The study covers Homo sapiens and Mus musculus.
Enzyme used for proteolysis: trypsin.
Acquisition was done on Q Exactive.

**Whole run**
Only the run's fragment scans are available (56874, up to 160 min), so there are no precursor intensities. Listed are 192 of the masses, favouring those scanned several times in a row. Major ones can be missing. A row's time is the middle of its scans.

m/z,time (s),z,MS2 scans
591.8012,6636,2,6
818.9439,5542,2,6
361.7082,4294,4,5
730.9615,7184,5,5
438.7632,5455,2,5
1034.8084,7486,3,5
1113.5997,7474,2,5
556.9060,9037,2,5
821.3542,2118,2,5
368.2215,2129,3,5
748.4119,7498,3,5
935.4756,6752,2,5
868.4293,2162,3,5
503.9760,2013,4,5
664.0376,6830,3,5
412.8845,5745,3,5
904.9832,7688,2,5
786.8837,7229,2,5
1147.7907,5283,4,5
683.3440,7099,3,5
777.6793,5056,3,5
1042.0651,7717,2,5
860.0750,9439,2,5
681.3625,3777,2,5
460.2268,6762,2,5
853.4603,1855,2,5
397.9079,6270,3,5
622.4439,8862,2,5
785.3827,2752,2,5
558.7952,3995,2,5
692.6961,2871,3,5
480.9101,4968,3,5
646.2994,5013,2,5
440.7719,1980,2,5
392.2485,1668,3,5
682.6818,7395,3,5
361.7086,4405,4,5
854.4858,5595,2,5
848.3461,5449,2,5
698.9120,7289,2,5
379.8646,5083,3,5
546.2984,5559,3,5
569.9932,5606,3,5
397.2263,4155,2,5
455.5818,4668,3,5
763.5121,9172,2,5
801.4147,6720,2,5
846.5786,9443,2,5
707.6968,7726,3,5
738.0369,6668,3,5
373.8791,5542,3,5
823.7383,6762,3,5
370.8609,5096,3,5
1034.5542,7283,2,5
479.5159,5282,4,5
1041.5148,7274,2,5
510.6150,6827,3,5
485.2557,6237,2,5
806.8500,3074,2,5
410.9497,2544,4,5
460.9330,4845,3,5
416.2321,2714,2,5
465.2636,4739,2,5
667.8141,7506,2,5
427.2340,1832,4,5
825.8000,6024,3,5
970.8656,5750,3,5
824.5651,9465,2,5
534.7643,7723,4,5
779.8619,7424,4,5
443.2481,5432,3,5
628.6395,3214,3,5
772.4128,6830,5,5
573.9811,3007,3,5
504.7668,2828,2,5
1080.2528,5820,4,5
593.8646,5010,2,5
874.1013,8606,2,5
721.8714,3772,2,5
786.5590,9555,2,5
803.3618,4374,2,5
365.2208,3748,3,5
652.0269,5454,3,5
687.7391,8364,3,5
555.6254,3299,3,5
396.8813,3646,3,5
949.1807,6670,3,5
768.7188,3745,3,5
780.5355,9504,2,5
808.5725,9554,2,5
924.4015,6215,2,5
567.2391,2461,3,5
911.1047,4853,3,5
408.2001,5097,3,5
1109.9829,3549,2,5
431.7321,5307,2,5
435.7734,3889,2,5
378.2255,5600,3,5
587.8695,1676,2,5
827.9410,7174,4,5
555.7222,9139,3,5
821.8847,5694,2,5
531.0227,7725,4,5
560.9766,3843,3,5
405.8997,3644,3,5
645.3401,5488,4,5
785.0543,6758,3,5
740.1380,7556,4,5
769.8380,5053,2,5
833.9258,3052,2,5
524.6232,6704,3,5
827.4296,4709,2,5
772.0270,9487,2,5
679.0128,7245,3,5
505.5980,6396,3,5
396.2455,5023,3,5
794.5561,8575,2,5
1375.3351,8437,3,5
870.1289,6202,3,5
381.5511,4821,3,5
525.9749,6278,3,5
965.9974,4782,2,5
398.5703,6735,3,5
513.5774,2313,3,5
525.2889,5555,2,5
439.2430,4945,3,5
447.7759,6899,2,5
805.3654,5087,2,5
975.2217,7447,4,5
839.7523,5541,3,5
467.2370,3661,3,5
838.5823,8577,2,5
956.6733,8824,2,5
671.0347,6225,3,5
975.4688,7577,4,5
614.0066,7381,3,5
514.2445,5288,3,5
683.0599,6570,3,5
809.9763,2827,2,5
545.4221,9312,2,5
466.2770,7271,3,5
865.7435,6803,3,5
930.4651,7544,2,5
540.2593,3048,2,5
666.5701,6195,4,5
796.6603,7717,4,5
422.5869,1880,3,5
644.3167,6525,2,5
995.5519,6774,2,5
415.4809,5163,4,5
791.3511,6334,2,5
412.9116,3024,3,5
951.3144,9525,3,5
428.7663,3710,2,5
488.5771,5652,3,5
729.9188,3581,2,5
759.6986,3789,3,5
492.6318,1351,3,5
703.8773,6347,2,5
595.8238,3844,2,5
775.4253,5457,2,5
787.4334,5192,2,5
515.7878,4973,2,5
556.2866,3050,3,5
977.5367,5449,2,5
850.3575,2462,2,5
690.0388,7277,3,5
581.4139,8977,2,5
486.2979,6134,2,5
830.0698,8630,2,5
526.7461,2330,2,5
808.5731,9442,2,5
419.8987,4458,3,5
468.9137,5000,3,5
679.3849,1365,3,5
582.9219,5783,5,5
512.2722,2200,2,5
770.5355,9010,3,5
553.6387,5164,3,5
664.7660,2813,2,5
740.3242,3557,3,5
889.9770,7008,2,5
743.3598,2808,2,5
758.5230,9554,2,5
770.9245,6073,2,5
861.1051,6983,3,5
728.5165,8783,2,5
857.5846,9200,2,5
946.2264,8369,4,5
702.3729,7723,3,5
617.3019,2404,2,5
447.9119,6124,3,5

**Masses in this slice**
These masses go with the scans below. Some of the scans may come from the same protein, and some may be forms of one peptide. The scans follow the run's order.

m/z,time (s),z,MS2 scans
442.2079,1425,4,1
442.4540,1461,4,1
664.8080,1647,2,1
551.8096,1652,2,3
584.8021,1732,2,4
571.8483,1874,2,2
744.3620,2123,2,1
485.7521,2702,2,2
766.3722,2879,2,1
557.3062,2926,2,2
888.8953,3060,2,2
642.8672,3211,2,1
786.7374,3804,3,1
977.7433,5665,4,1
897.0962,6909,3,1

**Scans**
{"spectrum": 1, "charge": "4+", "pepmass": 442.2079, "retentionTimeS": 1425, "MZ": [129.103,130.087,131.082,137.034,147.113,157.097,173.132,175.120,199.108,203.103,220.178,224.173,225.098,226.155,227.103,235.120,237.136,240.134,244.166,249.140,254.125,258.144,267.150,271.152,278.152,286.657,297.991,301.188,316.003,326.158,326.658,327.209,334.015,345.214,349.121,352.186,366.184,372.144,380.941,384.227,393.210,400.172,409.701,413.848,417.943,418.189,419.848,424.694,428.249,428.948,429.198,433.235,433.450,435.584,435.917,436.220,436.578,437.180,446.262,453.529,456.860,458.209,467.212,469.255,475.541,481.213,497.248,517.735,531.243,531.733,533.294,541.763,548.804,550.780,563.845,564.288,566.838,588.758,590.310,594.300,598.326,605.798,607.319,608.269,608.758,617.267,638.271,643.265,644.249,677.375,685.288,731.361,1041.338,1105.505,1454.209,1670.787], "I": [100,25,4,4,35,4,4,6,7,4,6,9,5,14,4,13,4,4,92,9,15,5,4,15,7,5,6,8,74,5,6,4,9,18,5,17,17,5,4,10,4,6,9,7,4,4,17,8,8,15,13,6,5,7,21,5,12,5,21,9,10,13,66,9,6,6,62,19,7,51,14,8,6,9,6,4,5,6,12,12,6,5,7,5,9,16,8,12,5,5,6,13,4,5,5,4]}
Identified fragments: 147.113 = y1 +K, 244.166 = y2 +P, 345.214 = y3 +T, 446.262 = y4 +T, 533.294 = y5 +S, 267.150 = y5^2+, 590.310 = y6 +G, 271.152 = b2 +NR, 497.248 = b4 +PE, 594.300 = b5 +P, 731.361 = b6 +H, 366.184 = b6^2+, 409.701 = b7^2+ +S, 467.212 = b8^2+ +D, 531.733 = b9^2+ +E, 588.758 = b10^2+ +N, 617.267 = b11^2+ +G, 129.103 = y1-H2O, 130.087 = y1-NH3, 226.155 = y2-H2O, 428.249 = y4-H2O, 258.144 = y5-H2O^2+, 286.657 = y6-H2O^2+, 254.125 = b2-NH3, 458.209 = b8-H2O^2+, 608.758 = b11-NH3^2+, 469.255 = a4, 199.108 = internal-TP, 203.103 = internal-TT, 225.098 = internal-HS, 227.103 = internal-PE, 235.120 = internal-PH, 437.180 = internal-PHSD
Peptide matches: {"NRPEPHSDENGSTTPK": "99%"}

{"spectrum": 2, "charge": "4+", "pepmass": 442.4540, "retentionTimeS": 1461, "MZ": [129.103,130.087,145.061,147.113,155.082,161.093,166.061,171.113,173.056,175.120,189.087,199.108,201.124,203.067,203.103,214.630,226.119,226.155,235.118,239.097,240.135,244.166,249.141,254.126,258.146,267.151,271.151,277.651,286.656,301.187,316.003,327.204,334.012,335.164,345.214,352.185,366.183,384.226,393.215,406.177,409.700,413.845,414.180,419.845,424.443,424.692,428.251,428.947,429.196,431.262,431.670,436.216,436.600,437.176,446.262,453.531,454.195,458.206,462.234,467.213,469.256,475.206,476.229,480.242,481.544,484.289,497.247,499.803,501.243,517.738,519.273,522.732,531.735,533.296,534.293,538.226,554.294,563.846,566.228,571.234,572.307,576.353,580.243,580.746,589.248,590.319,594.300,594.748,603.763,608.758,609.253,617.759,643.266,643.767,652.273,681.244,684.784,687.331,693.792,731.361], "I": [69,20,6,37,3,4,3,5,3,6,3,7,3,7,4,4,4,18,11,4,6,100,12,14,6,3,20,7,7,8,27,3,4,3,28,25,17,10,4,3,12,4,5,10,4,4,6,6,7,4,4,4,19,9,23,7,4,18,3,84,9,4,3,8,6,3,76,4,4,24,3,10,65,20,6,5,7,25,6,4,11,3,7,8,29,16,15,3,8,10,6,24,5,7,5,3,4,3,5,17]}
Relative to scan 1, this peptide measures about 0.98 Da heavier. The peaks in common include scan 1's b9^2+, y1, y2, y3, y4, y5, y5^2+ and y6. Shifted by that mass, divided by the ion's charge: that scan's b10^2+ to 589.248, b11^2+ to 617.759.
Identified fragments: 147.113 = y1 +K, 244.166 = y2 +P, 345.214 = y3 +T, 446.262 = y4 +T, 533.296 = y5 +S, 267.151 = y5^2+, 590.319 = y6 +G, 475.206 = y9^2+ +DEN(+0.98), 271.151 = b2 +NR, 497.247 = b4 +PE, 594.300 = b5 +P, 731.361 = b6 +H, 366.183 = b6^2+, 409.700 = b7^2+ +S, 467.213 = b8^2+ +D, 531.735 = b9^2+ +E, 589.248 = b10^2+ +N(+0.98), 617.759 = b11^2+ +G, 129.103 = y1-H2O, 130.087 = y1-NH3, 226.155 = y2-H2O, 327.204 = y3-H2O, 428.251 = y4-H2O, 214.630 = y4-H2O^2+, 258.146 = y5-H2O^2+, 572.307 = y6-H2O, 286.656 = y6-H2O^2+, 687.331 = y7-H2O, 254.126 = b2-NH3, 458.206 = b8-H2O^2+, 522.732 = b9-H2O^2+, 580.243 = b10-H2O^2+, 608.758 = b11-H2O^2+, 652.273 = b12-H2O^2+, 469.256 = a4, 145.061 = internal-GS, 161.093 = internal-ST-CO, 171.113 = internal-TP-CO, 173.056 = internal-N(+0.98)G, 189.087 = internal-ST, 199.108 = internal-TP, 203.067 = internal-SD, 203.103 = internal-TT, 235.118 = internal-PH, 437.176 = internal-PHSD, 681.244 = internal-PHSDEN(+0.98), 580.746 = b10-H2O^2+ iso1
Peptide matches: {"NRPEPHSDEN(+0.98)GSTTPK": "98%"}

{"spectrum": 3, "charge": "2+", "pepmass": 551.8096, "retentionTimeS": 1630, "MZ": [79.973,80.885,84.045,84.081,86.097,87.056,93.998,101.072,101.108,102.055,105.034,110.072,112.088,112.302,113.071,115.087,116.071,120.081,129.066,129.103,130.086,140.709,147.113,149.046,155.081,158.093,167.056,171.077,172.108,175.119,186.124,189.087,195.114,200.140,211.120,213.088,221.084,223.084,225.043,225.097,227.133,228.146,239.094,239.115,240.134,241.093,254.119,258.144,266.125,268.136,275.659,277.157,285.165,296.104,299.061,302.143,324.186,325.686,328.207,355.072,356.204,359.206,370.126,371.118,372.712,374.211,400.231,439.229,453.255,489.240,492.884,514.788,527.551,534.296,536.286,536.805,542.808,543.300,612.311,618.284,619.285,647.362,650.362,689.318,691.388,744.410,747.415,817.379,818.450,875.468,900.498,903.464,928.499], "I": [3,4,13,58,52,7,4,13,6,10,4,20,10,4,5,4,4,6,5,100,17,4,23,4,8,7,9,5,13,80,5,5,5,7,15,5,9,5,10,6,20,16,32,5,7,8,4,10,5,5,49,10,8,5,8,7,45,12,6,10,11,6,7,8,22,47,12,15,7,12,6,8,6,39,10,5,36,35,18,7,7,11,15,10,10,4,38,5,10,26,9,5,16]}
Identified fragments: 175.119 = y1 +R, 650.362 = y5, 325.686 = y5^2+, 747.415 = y6 +P, 374.211 = y6^2+, 875.468 = y7 +Q, 228.146 = b2 +RA, 356.204 = b3 +Q, 453.255 = b4 +P, 227.133 = b4^2+, 928.499 = b8, 158.093 = y1-NH3, 211.120 = b2-NH3, 328.207 = a3, 542.808 = prec-H2O^2+, 543.300 = prec-NH3^2+, 84.045 = imm Q-NH3, 84.081 = imm K-NH3, 101.072 = imm Q, 101.108 = imm K, 112.088 = imm R-NH3
Peptide matches: {"RAQPKM(+15.99)VTR": "75%", "another sequence or form": "25%"}

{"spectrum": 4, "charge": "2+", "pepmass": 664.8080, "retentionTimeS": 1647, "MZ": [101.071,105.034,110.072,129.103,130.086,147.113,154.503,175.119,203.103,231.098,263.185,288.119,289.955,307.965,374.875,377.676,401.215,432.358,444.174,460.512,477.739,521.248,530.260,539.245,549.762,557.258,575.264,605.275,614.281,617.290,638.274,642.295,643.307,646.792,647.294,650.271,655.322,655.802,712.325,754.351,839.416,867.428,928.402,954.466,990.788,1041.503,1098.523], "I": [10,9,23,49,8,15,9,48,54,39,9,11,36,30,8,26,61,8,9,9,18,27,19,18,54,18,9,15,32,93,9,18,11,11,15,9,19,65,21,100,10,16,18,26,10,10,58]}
Identified fragments: 175.119 = y1 +R, 401.215 = y3 +PE, 530.260 = y4 +E, 617.290 = y5 +S, 754.351 = y6 +H, 377.676 = y6^2+, 867.428 = y7 +L, 954.466 = y8 +S, 477.739 = y8^2+, 1041.503 = y9 +S, 521.248 = y9^2+, 1098.523 = y10 +G, 549.762 = y10^2+, 614.281 = y11^2+ +E, 231.098 = b2 +TE, 288.119 = b3 +G, 575.264 = b6 +SSL, 712.325 = b7 +H, 928.402 = b9 +SE, 605.275 = y11-H2O^2+, 444.174 = b5-H2O, 557.258 = b6-H2O, 203.103 = a2, 655.802 = prec-H2O^2+, 110.072 = imm H
Peptide matches: {"TEGSSLHSEPER": "99%"}

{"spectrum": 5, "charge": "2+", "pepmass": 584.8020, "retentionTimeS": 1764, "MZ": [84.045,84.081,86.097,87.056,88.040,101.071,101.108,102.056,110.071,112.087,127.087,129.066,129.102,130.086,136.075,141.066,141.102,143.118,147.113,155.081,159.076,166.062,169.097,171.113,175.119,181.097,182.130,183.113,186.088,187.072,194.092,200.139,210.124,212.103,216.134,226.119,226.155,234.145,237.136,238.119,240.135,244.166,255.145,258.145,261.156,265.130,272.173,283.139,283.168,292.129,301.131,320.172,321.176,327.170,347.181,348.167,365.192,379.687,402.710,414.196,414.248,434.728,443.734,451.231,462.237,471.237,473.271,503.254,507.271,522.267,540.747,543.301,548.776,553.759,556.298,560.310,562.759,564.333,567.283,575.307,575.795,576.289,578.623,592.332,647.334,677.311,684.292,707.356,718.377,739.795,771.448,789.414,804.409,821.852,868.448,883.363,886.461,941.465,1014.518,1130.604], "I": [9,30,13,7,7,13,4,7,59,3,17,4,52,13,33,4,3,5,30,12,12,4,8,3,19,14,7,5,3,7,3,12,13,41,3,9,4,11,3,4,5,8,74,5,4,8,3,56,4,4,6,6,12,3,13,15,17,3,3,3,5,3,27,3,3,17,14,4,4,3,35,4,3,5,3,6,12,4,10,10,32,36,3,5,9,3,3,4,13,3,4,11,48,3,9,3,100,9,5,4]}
Identified fragments: 147.113 = y1 +K, 473.271 = y4 +PTQ, 560.310 = y5 +S, 647.334 = y6 +S, 718.377 = y7 +A, 789.414 = y8 +A, 886.461 = y9 +P, 443.734 = y9^2+, 1014.518 = y11 +GA, 556.298 = y12^2+ +P, 155.081 = b2 +GP, 212.103 = b3 +G, 283.139 = b4 +A, 451.231 = b6 +PA, 522.267 = b7 +A, 129.102 = y1-H2O, 130.086 = y1-NH3, 258.145 = y2-NH3, 868.448 = y9-H2O, 434.728 = y9-H2O^2+, 194.092 = b3-H2O, 265.130 = b4-H2O, 127.087 = a2, 255.145 = a4, 575.795 = prec-H2O^2+, 576.289 = prec-NH3^2+, 226.119 = internal-PGA, 240.135 = internal-APA, 414.196 = internal-SPTQ, 84.045 = imm Q-NH3, 84.081 = imm K-NH3, 101.071 = imm Q, 101.108 = imm K
Peptide matches: {"GPGAPAASSPTQK": "99%"}
Probably mixed in: QVHPDTGISSK (2+), giving 234.145 = y2, 321.176 = y3, 365.192 = b3, 592.332 = y6, 707.356 = y7, 804.409 = y8, 941.465 = y9

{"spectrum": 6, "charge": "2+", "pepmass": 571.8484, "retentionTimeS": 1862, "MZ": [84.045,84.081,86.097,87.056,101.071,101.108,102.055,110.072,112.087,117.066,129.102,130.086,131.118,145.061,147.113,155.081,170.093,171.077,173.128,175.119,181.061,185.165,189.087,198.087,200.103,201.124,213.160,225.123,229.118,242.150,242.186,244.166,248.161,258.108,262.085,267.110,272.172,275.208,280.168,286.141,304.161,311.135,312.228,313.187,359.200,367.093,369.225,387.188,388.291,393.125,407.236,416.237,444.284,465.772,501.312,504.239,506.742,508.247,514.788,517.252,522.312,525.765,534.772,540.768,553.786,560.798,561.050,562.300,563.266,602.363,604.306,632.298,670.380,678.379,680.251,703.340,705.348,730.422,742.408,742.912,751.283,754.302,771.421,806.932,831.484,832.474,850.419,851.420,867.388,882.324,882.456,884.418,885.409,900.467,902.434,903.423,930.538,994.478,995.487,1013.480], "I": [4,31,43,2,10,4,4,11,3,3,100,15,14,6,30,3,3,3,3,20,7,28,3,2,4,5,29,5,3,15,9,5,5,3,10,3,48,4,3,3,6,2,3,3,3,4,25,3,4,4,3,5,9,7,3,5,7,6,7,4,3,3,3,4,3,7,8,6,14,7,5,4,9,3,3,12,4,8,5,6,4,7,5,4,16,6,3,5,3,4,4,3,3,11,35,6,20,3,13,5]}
Identified fragments: 147.113 = y1 +K, 244.166 = y2 +P, 501.312 = y4 +TR, 602.363 = y5 +T, 730.422 = y6 +Q, 416.237 = y7^2+ +T, 930.538 = y8 +V, 465.772 = y8^2+, 522.312 = y9^2+ +I, 213.160 = b2 +VI, 312.228 = b3 +V, 129.102 = y1-H2O, 130.086 = y1-NH3, 407.236 = y7-H2O^2+, 185.165 = a2, 84.045 = imm Q-NH3, 84.081 = imm K-NH3, 86.097 = imm L/I, 101.071 = imm Q, 101.108 = imm K, 112.087 = imm R-NH3
Peptide matches: {"VIVTQTTRPK": "99%"}

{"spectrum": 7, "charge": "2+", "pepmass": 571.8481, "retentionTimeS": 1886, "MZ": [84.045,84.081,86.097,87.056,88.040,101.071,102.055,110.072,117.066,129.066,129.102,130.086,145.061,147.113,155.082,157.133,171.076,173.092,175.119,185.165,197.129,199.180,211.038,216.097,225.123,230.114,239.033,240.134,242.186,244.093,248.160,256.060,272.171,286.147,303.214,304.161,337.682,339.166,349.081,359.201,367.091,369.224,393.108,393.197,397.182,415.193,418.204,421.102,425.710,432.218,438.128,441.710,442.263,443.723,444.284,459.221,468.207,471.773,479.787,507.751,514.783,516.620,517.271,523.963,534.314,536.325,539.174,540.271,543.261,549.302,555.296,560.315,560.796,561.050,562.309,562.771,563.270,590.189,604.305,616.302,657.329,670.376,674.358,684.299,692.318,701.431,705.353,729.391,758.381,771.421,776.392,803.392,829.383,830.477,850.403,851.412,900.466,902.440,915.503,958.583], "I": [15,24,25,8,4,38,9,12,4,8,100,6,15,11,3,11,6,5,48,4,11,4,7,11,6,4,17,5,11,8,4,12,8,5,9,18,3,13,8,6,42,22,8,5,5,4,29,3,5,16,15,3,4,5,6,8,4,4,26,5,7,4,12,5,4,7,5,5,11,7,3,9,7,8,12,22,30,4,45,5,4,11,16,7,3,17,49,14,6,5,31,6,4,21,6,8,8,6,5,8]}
Identified fragments: 175.119 = y1 +R, 303.214 = y2 +K, 701.431 = y6, 830.477 = y7 +E, 958.583 = y8 +K, 479.787 = y8^2+, 536.325 = y9^2+ +L, 442.263 = b4, 157.133 = a2, 84.045 = imm E-H2O, 84.081 = imm K-NH3, 86.097 = imm L/I, 102.055 = imm E
Peptide matches: {"ALKEGVLEKR": "90%"}

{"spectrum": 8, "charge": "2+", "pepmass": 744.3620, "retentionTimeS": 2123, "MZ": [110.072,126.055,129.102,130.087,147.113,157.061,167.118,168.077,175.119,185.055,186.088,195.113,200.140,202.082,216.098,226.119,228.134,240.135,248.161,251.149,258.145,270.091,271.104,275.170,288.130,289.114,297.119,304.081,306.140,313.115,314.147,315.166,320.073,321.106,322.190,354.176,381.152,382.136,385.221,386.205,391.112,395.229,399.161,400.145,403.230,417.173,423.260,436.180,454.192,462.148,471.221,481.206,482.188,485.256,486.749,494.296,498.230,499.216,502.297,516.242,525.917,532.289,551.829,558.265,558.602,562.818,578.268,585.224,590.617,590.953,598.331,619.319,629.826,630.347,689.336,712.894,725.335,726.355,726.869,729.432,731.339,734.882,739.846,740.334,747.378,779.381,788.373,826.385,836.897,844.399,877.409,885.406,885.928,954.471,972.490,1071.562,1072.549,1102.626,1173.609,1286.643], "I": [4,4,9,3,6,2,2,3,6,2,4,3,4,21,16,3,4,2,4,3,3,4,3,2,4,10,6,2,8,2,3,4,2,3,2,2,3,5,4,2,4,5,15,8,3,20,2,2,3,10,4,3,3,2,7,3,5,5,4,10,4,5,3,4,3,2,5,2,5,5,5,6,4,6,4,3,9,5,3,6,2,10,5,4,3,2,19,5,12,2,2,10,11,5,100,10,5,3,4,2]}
Identified fragments: 147.113 = y1 +K, 248.161 = y2 +T, 395.229 = y3 +F, 532.289 = y4 +H, 619.319 = y5 +S, 747.378 = y6 +Q, 972.490 = y8 +PQ, 486.749 = y8^2+, 1071.562 = y9 +V, 1286.643 = y11 +SQ, 202.082 = b2 +SN, 289.114 = b3 +S, 417.173 = b4 +Q, 516.242 = b5 +V, 129.102 = y1-H2O, 130.087 = y1-NH3, 954.471 = y8-H2O, 185.055 = b2-NH3, 271.104 = b3-H2O, 399.161 = b4-H2O, 400.145 = b4-NH3, 498.230 = b5-H2O, 499.216 = b5-NH3, 200.140 = internal-QV-CO, 216.098 = internal-SQ, 226.119 = internal-PQ, 228.134 = internal-QV, 315.166 = internal-SQV, 354.176 = internal-PQQ, 578.268 = internal-PQQSH, 725.335 = internal-PQQSHF, 110.072 = imm H
Peptide matches: {"SNSQVPQQSHFTK": "90%"}

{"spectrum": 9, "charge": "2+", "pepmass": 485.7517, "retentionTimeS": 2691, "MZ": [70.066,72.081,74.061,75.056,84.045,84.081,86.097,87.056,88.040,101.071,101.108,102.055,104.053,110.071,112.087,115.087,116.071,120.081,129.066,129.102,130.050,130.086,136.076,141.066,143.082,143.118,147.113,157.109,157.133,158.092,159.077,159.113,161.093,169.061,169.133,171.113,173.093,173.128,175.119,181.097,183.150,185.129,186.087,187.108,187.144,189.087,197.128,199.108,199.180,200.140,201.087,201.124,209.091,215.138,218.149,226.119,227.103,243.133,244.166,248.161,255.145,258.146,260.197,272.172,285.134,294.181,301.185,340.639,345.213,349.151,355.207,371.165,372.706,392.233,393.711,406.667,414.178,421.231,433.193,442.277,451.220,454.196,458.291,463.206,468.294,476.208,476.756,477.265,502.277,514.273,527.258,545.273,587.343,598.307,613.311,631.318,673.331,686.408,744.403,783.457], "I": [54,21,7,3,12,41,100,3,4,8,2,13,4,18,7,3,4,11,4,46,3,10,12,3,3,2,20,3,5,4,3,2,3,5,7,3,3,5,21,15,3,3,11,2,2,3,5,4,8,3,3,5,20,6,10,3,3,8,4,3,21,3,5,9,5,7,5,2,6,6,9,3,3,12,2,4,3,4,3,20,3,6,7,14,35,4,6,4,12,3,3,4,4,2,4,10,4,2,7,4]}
Identified fragments: 147.113 = y1 +K, 218.149 = y2 +A, 355.207 = y3 +H, 502.277 = y4 +F, 631.318 = y5 +E, 744.403 = y6 +L, 372.706 = y6^2+, 421.231 = y7^2+ +P, 227.103 = b2 +EP, 129.102 = y1-H2O, 130.086 = y1-NH3, 200.140 = y2-H2O, 201.124 = y2-NH3, 613.311 = y5-H2O, 209.091 = b2-H2O, 451.220 = b4-H2O, 102.055 = a1, 199.108 = a2, 414.178 = internal-EFH, 527.258 = internal-LEFH, 70.066 = imm P, 84.045 = imm E-H2O, 84.081 = imm K-NH3, 86.097 = imm L/I, 101.108 = imm K, 110.071 = imm H, 120.081 = imm F
Peptide matches: {"EPLEFHAK": "99%"}

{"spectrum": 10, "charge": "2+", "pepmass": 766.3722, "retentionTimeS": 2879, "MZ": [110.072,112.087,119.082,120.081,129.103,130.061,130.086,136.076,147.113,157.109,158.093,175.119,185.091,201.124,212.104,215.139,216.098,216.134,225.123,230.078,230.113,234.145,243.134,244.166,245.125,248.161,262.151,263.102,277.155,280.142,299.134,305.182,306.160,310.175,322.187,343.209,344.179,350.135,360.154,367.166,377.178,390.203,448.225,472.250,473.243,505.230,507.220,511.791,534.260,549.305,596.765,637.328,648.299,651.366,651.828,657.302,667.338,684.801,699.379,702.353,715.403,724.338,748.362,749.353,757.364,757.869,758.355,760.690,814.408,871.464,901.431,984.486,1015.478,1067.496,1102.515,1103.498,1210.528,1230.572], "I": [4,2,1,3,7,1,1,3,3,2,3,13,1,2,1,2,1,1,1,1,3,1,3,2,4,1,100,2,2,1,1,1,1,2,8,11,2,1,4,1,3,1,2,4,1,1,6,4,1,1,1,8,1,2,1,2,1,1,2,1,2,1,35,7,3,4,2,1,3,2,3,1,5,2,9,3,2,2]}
Identified fragments: 175.119 = y1 +R, 343.209 = y3 +PA, 472.250 = y4 +E, 699.379 = y6 +NI, 814.408 = y7 +N(+0.98), 901.431 = y8 +S, 1015.478 = y9 +N, 1102.515 = y10 +S, 1230.572 = y11 +Q, 201.124 = b2 +LS, 157.109 = y1-H2O, 158.093 = y1-NH3, 657.302 = y12-H2O^2+, 757.364 = prec-H2O^2+, 757.869 = prec-NH3^2+, 112.087 = imm R-NH3
Peptide matches: {"LSTQSNSN(+0.98)NIEPAR": "95%"}

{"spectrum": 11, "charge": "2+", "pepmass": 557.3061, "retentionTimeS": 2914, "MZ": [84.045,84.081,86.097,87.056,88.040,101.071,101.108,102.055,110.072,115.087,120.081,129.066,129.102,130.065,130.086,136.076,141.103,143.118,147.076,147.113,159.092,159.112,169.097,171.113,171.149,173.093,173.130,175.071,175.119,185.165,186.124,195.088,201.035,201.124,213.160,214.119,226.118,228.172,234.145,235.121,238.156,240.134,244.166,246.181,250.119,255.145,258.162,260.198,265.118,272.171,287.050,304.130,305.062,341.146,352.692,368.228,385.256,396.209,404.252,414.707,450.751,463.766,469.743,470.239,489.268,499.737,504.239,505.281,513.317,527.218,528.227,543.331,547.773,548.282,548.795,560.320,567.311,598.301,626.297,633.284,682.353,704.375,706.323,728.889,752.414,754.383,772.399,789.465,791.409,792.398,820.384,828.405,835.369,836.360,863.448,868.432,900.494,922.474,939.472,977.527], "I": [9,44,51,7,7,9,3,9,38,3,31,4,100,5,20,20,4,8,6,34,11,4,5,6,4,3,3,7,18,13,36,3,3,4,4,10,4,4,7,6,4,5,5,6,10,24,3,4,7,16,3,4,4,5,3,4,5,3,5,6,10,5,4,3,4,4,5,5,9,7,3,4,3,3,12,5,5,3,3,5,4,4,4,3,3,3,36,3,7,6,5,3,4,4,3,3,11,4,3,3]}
Identified fragments: 147.113 = y1 +K, 246.181 = y2 +V, 560.320 = y4 +QW, 772.399 = y6 +PD, 900.494 = y7 +K, 450.751 = y7^2+, 214.119 = b2 +NV, 682.353 = b6, 868.432 = b7 +W, 129.102 = y1-H2O, 130.086 = y1-NH3, 228.172 = y2-H2O, 754.383 = y6-H2O, 87.056 = a1, 186.124 = a2, 548.795 = prec-NH3^2+, 341.146 = internal-PDQ, 626.297 = internal-PDQWV, 84.045 = imm Q-NH3, 84.081 = imm K-NH3, 88.040 = imm D, 101.071 = imm Q, 101.108 = imm K, 159.092 = imm W
Peptide matches: {"NVKPDQWVK": "99%"}
Probably mixed in: SSFSHYSGLK (2+), giving 175.071 = b2, 260.198 = y2, 404.252 = y4, 567.311 = y5, 704.375 = y6, 791.409 = y7

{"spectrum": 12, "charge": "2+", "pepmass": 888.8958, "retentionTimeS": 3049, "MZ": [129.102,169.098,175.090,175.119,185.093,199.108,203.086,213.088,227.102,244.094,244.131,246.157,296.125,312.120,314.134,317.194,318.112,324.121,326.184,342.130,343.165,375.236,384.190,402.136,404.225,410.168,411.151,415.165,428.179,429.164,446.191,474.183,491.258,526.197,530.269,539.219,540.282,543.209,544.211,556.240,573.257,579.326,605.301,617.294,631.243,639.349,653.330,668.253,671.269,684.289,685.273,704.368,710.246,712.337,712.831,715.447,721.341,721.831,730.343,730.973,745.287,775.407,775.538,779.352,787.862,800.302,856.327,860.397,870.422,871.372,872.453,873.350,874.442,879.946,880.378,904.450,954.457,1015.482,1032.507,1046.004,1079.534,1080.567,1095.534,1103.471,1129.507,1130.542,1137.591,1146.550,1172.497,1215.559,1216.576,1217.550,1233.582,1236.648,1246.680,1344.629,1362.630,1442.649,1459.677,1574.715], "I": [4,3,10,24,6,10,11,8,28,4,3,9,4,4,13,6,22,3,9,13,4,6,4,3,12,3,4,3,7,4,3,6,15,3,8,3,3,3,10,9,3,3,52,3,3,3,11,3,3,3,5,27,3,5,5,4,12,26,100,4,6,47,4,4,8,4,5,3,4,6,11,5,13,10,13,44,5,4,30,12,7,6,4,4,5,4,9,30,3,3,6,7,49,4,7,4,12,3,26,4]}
Identified fragments: 175.119 = y1 +R, 246.157 = y2 +A, 317.194 = y3 +A, 404.225 = y4 +S, 491.258 = y5 +S, 605.301 = y6 +N, 704.368 = y7 +V, 775.407 = y8 +A, 904.450 = y9 +E, 1032.507 = y10 +Q, 1146.550 = y11 +N, 1233.582 = y12 +S, 617.294 = y12^2+, 1362.630 = y13 +E, 1459.677 = y14 +P, 730.343 = y14^2+, 1574.715 = y15 +D, 787.862 = y15^2+, 203.086 = b2 +MA, 318.112 = b3 +D, 415.165 = b4 +P, 544.211 = b5 +E, 631.243 = b6 +S, 745.287 = b7 +N, 873.350 = b8 +Q, 1172.497 = b11 +EAV, 1015.482 = y10-NH3, 1215.559 = y12-H2O, 1344.629 = y13-H2O, 1442.649 = y14-NH3, 721.341 = y14-H2O^2+, 721.831 = y14-NH3^2+, 779.352 = y15-NH3^2+, 526.197 = b5-H2O, 856.327 = b8-NH3, 175.090 = a2, 880.378 = prec-NH3^2+, 185.093 = internal-DP-CO, 199.108 = internal-PE-CO, 213.088 = internal-DP, 227.102 = internal-PE, 296.125 = internal-PES-H2O, 314.134 = internal-PES, 324.121 = internal-DPE-H2O, 342.130 = internal-DPE, 428.179 = internal-PESN, 429.164 = internal-DPES, 556.240 = internal-PESNQ
Peptide matches: {"MADPESNQEAVNSSAAR": "99%"}

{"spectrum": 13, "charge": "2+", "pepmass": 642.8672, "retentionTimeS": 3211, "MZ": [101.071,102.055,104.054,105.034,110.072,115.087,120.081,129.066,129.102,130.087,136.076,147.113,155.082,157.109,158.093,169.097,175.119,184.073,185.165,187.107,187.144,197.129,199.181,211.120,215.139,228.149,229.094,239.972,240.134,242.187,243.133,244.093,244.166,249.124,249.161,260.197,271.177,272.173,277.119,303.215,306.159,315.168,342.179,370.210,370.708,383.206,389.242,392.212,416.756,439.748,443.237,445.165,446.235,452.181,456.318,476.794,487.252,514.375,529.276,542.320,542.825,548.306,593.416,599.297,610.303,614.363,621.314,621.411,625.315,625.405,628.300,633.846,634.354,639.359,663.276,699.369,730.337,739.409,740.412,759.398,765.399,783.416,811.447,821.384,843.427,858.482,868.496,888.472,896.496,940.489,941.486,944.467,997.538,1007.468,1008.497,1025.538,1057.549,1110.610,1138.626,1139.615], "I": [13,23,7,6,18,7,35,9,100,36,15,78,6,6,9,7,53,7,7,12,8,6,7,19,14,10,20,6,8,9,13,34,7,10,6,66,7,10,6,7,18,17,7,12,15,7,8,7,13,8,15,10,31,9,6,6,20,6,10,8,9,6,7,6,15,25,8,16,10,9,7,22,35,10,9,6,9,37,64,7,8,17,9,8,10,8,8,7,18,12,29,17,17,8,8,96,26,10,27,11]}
Identified fragments: 147.113 = y1 +K, 260.197 = y2 +L, 389.242 = y3 +E, 443.237 = b4, 639.359 = b6 +PV, 783.416 = b8 +GS, 392.212 = b8^2+, 896.496 = b9 +L, 1025.538 = b10 +E, 1138.626 = b11 +L, 129.102 = y1-H2O, 130.087 = y1-NH3, 242.187 = y2-H2O, 1110.610 = y11-H2O, 765.399 = b8-H2O, 383.206 = b8-H2O^2+, 439.748 = b9-H2O^2+, 868.496 = a9, 997.538 = a10, 634.354 = prec-NH3^2+, 101.071 = imm Q, 102.055 = imm E
Peptide matches: {"RGTQPVGSLELK": "99%"}
Probably mixed in: NNLTLDQPQDK (2+), giving 229.094 = b2, 342.179 = b3, 487.252 = y4, 730.337 = y6, 843.427 = y7, 944.467 = y8, 1057.549 = y9

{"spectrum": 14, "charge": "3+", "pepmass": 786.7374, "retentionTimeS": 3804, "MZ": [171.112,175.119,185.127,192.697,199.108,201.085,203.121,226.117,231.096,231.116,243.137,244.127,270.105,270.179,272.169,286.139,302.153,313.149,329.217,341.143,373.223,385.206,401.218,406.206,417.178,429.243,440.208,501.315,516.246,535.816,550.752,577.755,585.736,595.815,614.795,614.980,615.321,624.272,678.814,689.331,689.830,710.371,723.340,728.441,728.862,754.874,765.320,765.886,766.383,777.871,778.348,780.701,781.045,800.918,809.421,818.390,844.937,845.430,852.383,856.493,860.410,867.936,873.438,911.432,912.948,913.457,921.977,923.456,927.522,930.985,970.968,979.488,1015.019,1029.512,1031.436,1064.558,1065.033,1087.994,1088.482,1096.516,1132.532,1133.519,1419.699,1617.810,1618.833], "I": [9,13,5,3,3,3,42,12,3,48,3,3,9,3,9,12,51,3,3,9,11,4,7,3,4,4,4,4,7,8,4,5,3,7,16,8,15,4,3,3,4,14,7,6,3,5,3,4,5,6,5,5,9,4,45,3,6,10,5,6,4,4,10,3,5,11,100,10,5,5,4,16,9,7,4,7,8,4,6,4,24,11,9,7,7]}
Identified fragments: 175.119 = y1 +R, 272.169 = y2 +P, 501.315 = y4 +TK, 728.441 = y7 +GAV, 856.493 = y8 +Q, 710.371 = y13^2+, 809.421 = y15^2+ +PT, 844.937 = y16^2+ +A, 873.438 = y17^2+ +G, 921.977 = y18^2+ +P, 979.488 = y19^2+ +D, 231.116 = b2 +MV, 302.153 = b3 +A, 401.218 = b4 +V, 516.246 = b5 +D, 800.918 = y15-NH3^2+, 913.457 = y18-NH3^2+, 723.340 = b8-H2O, 970.968 = b20-H2O^2+, 203.121 = a2, 171.112 = internal-VA, 199.108 = internal-PT, 226.117 = internal-PGA, 270.179 = internal-VAV, 286.139 = internal-AVD, 329.217 = internal-VTK, 341.143 = internal-DPGA, 385.206 = internal-VAVD
Peptide matches: {"MVAVDPGAPTPEEHAQGAVTKPR": "99%"}

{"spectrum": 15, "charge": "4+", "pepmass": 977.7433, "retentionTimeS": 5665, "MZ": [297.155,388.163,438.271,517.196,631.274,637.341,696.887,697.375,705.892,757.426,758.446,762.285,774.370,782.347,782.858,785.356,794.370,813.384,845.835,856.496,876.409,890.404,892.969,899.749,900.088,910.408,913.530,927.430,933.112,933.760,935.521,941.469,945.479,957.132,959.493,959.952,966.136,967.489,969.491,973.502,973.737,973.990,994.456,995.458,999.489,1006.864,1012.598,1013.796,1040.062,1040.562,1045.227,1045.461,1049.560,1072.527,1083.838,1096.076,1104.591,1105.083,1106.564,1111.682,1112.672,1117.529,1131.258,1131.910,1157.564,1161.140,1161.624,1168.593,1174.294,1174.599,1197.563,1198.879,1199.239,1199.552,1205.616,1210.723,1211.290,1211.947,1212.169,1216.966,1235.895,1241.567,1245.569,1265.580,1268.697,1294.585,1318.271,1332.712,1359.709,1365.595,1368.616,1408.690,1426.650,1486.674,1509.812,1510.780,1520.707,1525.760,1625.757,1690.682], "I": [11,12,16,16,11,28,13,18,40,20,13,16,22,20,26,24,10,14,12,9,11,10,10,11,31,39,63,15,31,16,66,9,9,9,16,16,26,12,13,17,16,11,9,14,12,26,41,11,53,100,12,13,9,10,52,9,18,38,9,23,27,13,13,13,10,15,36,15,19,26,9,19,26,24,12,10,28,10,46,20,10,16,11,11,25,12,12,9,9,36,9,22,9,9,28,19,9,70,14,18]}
Identified fragments: 438.271 = y4, 757.426 = y6 +YR, 856.496 = y7 +V, 913.530 = y8 +G, 1012.598 = y9 +V, 1111.682 = y10 +V, 1210.723 = y11 +V, 1040.062 = y18^2+, 1104.591 = y19^2+ +E, 1161.140 = y20^2+ +L, 1332.712 = y23^2+ +Q(+0.98)LT, 1509.812 = y26^2+ +PQE, 1006.864 = y26^3+, 1049.560 = y27^3+ +K, 1131.258 = y29^3+ +NM, 1216.966 = y31^3+ +QE, 388.163 = b3 +MQQ, 762.285 = b6 +ENM, 890.404 = b7 +K, 1486.674 = b12, 794.370 = b13^2+ +T, 1245.569 = b20^2+, 876.409 = b21^3+ +H, 900.088 = b22^3+ +A, 933.112 = b23^3+ +V, 966.136 = b24^3+ +V, 1157.564 = b29^3+, 1096.076 = y19-NH3^2+, 785.356 = b13-H2O^2+, 973.502 = prec-NH3^4+, 1040.562 = y18^2+ iso1, 1105.083 = y19^2+ iso1
Peptide matches: {"MQQENMKPQEQ(+0.98)LTLEPYERDHAVVVGVYRPPPK": "45%", "MQQEN(+0.98)MKPQEQLTLEPYERDHAVVVGVYRPPPK": "15%", "MQQENMKPQ(+0.98)EQLTLEPYERDHAVVVGVYRPPPK": "10%", "MQQENMKPQEQLTLEPYER(+0.98)DHAVVVGVYRPPPK": "10%", "another sequence or form": "20%"}
Localization is not certain.

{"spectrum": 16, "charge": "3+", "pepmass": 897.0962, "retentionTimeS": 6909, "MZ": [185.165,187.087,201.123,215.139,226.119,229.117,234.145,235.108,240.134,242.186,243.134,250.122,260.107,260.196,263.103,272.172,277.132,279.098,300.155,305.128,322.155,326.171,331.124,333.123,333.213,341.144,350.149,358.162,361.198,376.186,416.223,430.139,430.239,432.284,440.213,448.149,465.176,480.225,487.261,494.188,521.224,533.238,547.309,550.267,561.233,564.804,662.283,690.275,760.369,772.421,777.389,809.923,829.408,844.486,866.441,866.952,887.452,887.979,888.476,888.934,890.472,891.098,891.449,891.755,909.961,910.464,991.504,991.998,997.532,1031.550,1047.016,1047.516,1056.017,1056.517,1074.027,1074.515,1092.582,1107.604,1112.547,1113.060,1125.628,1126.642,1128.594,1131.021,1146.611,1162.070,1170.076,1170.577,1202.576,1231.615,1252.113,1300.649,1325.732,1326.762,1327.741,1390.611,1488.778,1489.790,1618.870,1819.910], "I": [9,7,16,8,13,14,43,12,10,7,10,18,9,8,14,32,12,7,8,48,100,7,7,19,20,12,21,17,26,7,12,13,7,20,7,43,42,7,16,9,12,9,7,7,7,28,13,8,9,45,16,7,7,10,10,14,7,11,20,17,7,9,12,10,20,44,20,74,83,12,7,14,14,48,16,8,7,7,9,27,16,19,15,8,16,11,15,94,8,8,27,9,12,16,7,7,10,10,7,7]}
Identified fragments: 234.145 = y2 +SK, 333.213 = y3 +V, 432.284 = y4 +V, 547.309 = y5 +D, 772.421 = y7 +PQ, 997.532 = y9 +PQ, 1125.628 = y10 +K, 1325.732 = y12 +SL, 1488.778 = y13 +Y, 866.952 = y15^2+ +N(+0.98)E, 1819.910 = y16 +S, 910.464 = y16^2+, 991.998 = y17^2+ +Y, 1056.517 = y18^2+ +E, 1113.060 = y19^2+ +L, 1170.577 = y20^2+ +D, 1252.113 = y21^2+ +Y, 350.149 = b2 +WY, 465.176 = b3 +D, 1107.604 = y10-H2O, 1047.516 = y18-H2O^2+, 1162.070 = y20-NH3^2+, 322.155 = a2, 891.098 = prec-H2O^3+, 201.123 = internal-SL, 215.139 = internal-LE-CO, 226.119 = internal-PQ, 229.117 = internal-DL, 242.186 = internal-LK, 243.134 = internal-LE, 279.098 = internal-YD, 341.144 = internal-PQD, 358.162 = internal-DLE, 440.213 = internal-PQDV, 521.224 = internal-YDLE, 1489.790 = y13 iso1
Peptide matches: {"WYDLEYSN(+0.98)EYSLKPQPQDVVSK": "40%", "another sequence or form": "60%"}

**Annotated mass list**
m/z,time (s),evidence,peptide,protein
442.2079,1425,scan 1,NRPEPHSDENGSTTPK,CEBPZ
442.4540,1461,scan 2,NRPEPHSDEN(+0.98)GSTTPK,CEBPZ
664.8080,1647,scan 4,TEGSSLHSEPER,ITPKC
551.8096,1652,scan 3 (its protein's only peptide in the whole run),RAQPKM(+15.99)VTR (uncertain),"MSI2 (or a close relative), if the peptide is right (rests on one peptide)"
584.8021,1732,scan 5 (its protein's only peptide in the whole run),GPGAPAASSPTQK,CRYBG2 (rests on one peptide)
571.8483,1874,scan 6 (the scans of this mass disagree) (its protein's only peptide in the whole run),VIVTQTTRPK,DDX60L (rests on one peptide)
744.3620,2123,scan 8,SNSQVPQQSHFTK,TTF2
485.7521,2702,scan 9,EPLEFHAK,CEBPZ
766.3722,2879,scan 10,LSTQSNSN(+0.98)NIEPAR,TRIP12
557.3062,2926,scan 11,NVKPDQWVK,NPEPPS
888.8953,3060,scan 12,MADPESNQEAVNSSAAR,TRIP12
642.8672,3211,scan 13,RGTQPVGSLELK,TTF2
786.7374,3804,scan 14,MVAVDPGAPTPEEHAQGAVTKPR,ITPKC
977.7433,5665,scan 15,MQQENMKPQEQ(+0.98)LTLEPYERDHAVVVGVYRPPPK (only a guess),"FBL, if the peptide is right"
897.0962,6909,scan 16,WYDLEYSN(+0.98)EYSLKPQPQDVVSK (only a guess),"CEBPZ, if the peptide is right"

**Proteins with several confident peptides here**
- Scans 1, 2 and 9: 2 peptides of CCAAT/enhancer-binding protein zeta (CEBPZ, Q03701). These scans cover residues 6-13 and 143-158 of its 1054 residues. Scan 16 may belong here too.
- Scans 4 and 14: 2 peptides of Inositol-trisphosphate 3-kinase C (ITPKC, Q96DU7). These scans cover residues 62-73 and 514-536 of its 683 residues.
- Scans 8 and 13: 2 peptides of Transcription termination factor 2 (TTF2, Q9UNY4). These scans cover residues 469-481 and 498-509 of its 1162 residues.
- Scans 10 and 12: 2 peptides of E3 ubiquitin-protein ligase TRIP12 (TRIP12, Q14669). These scans cover residues 356-372 and 1053-1066 of its 1992 residues.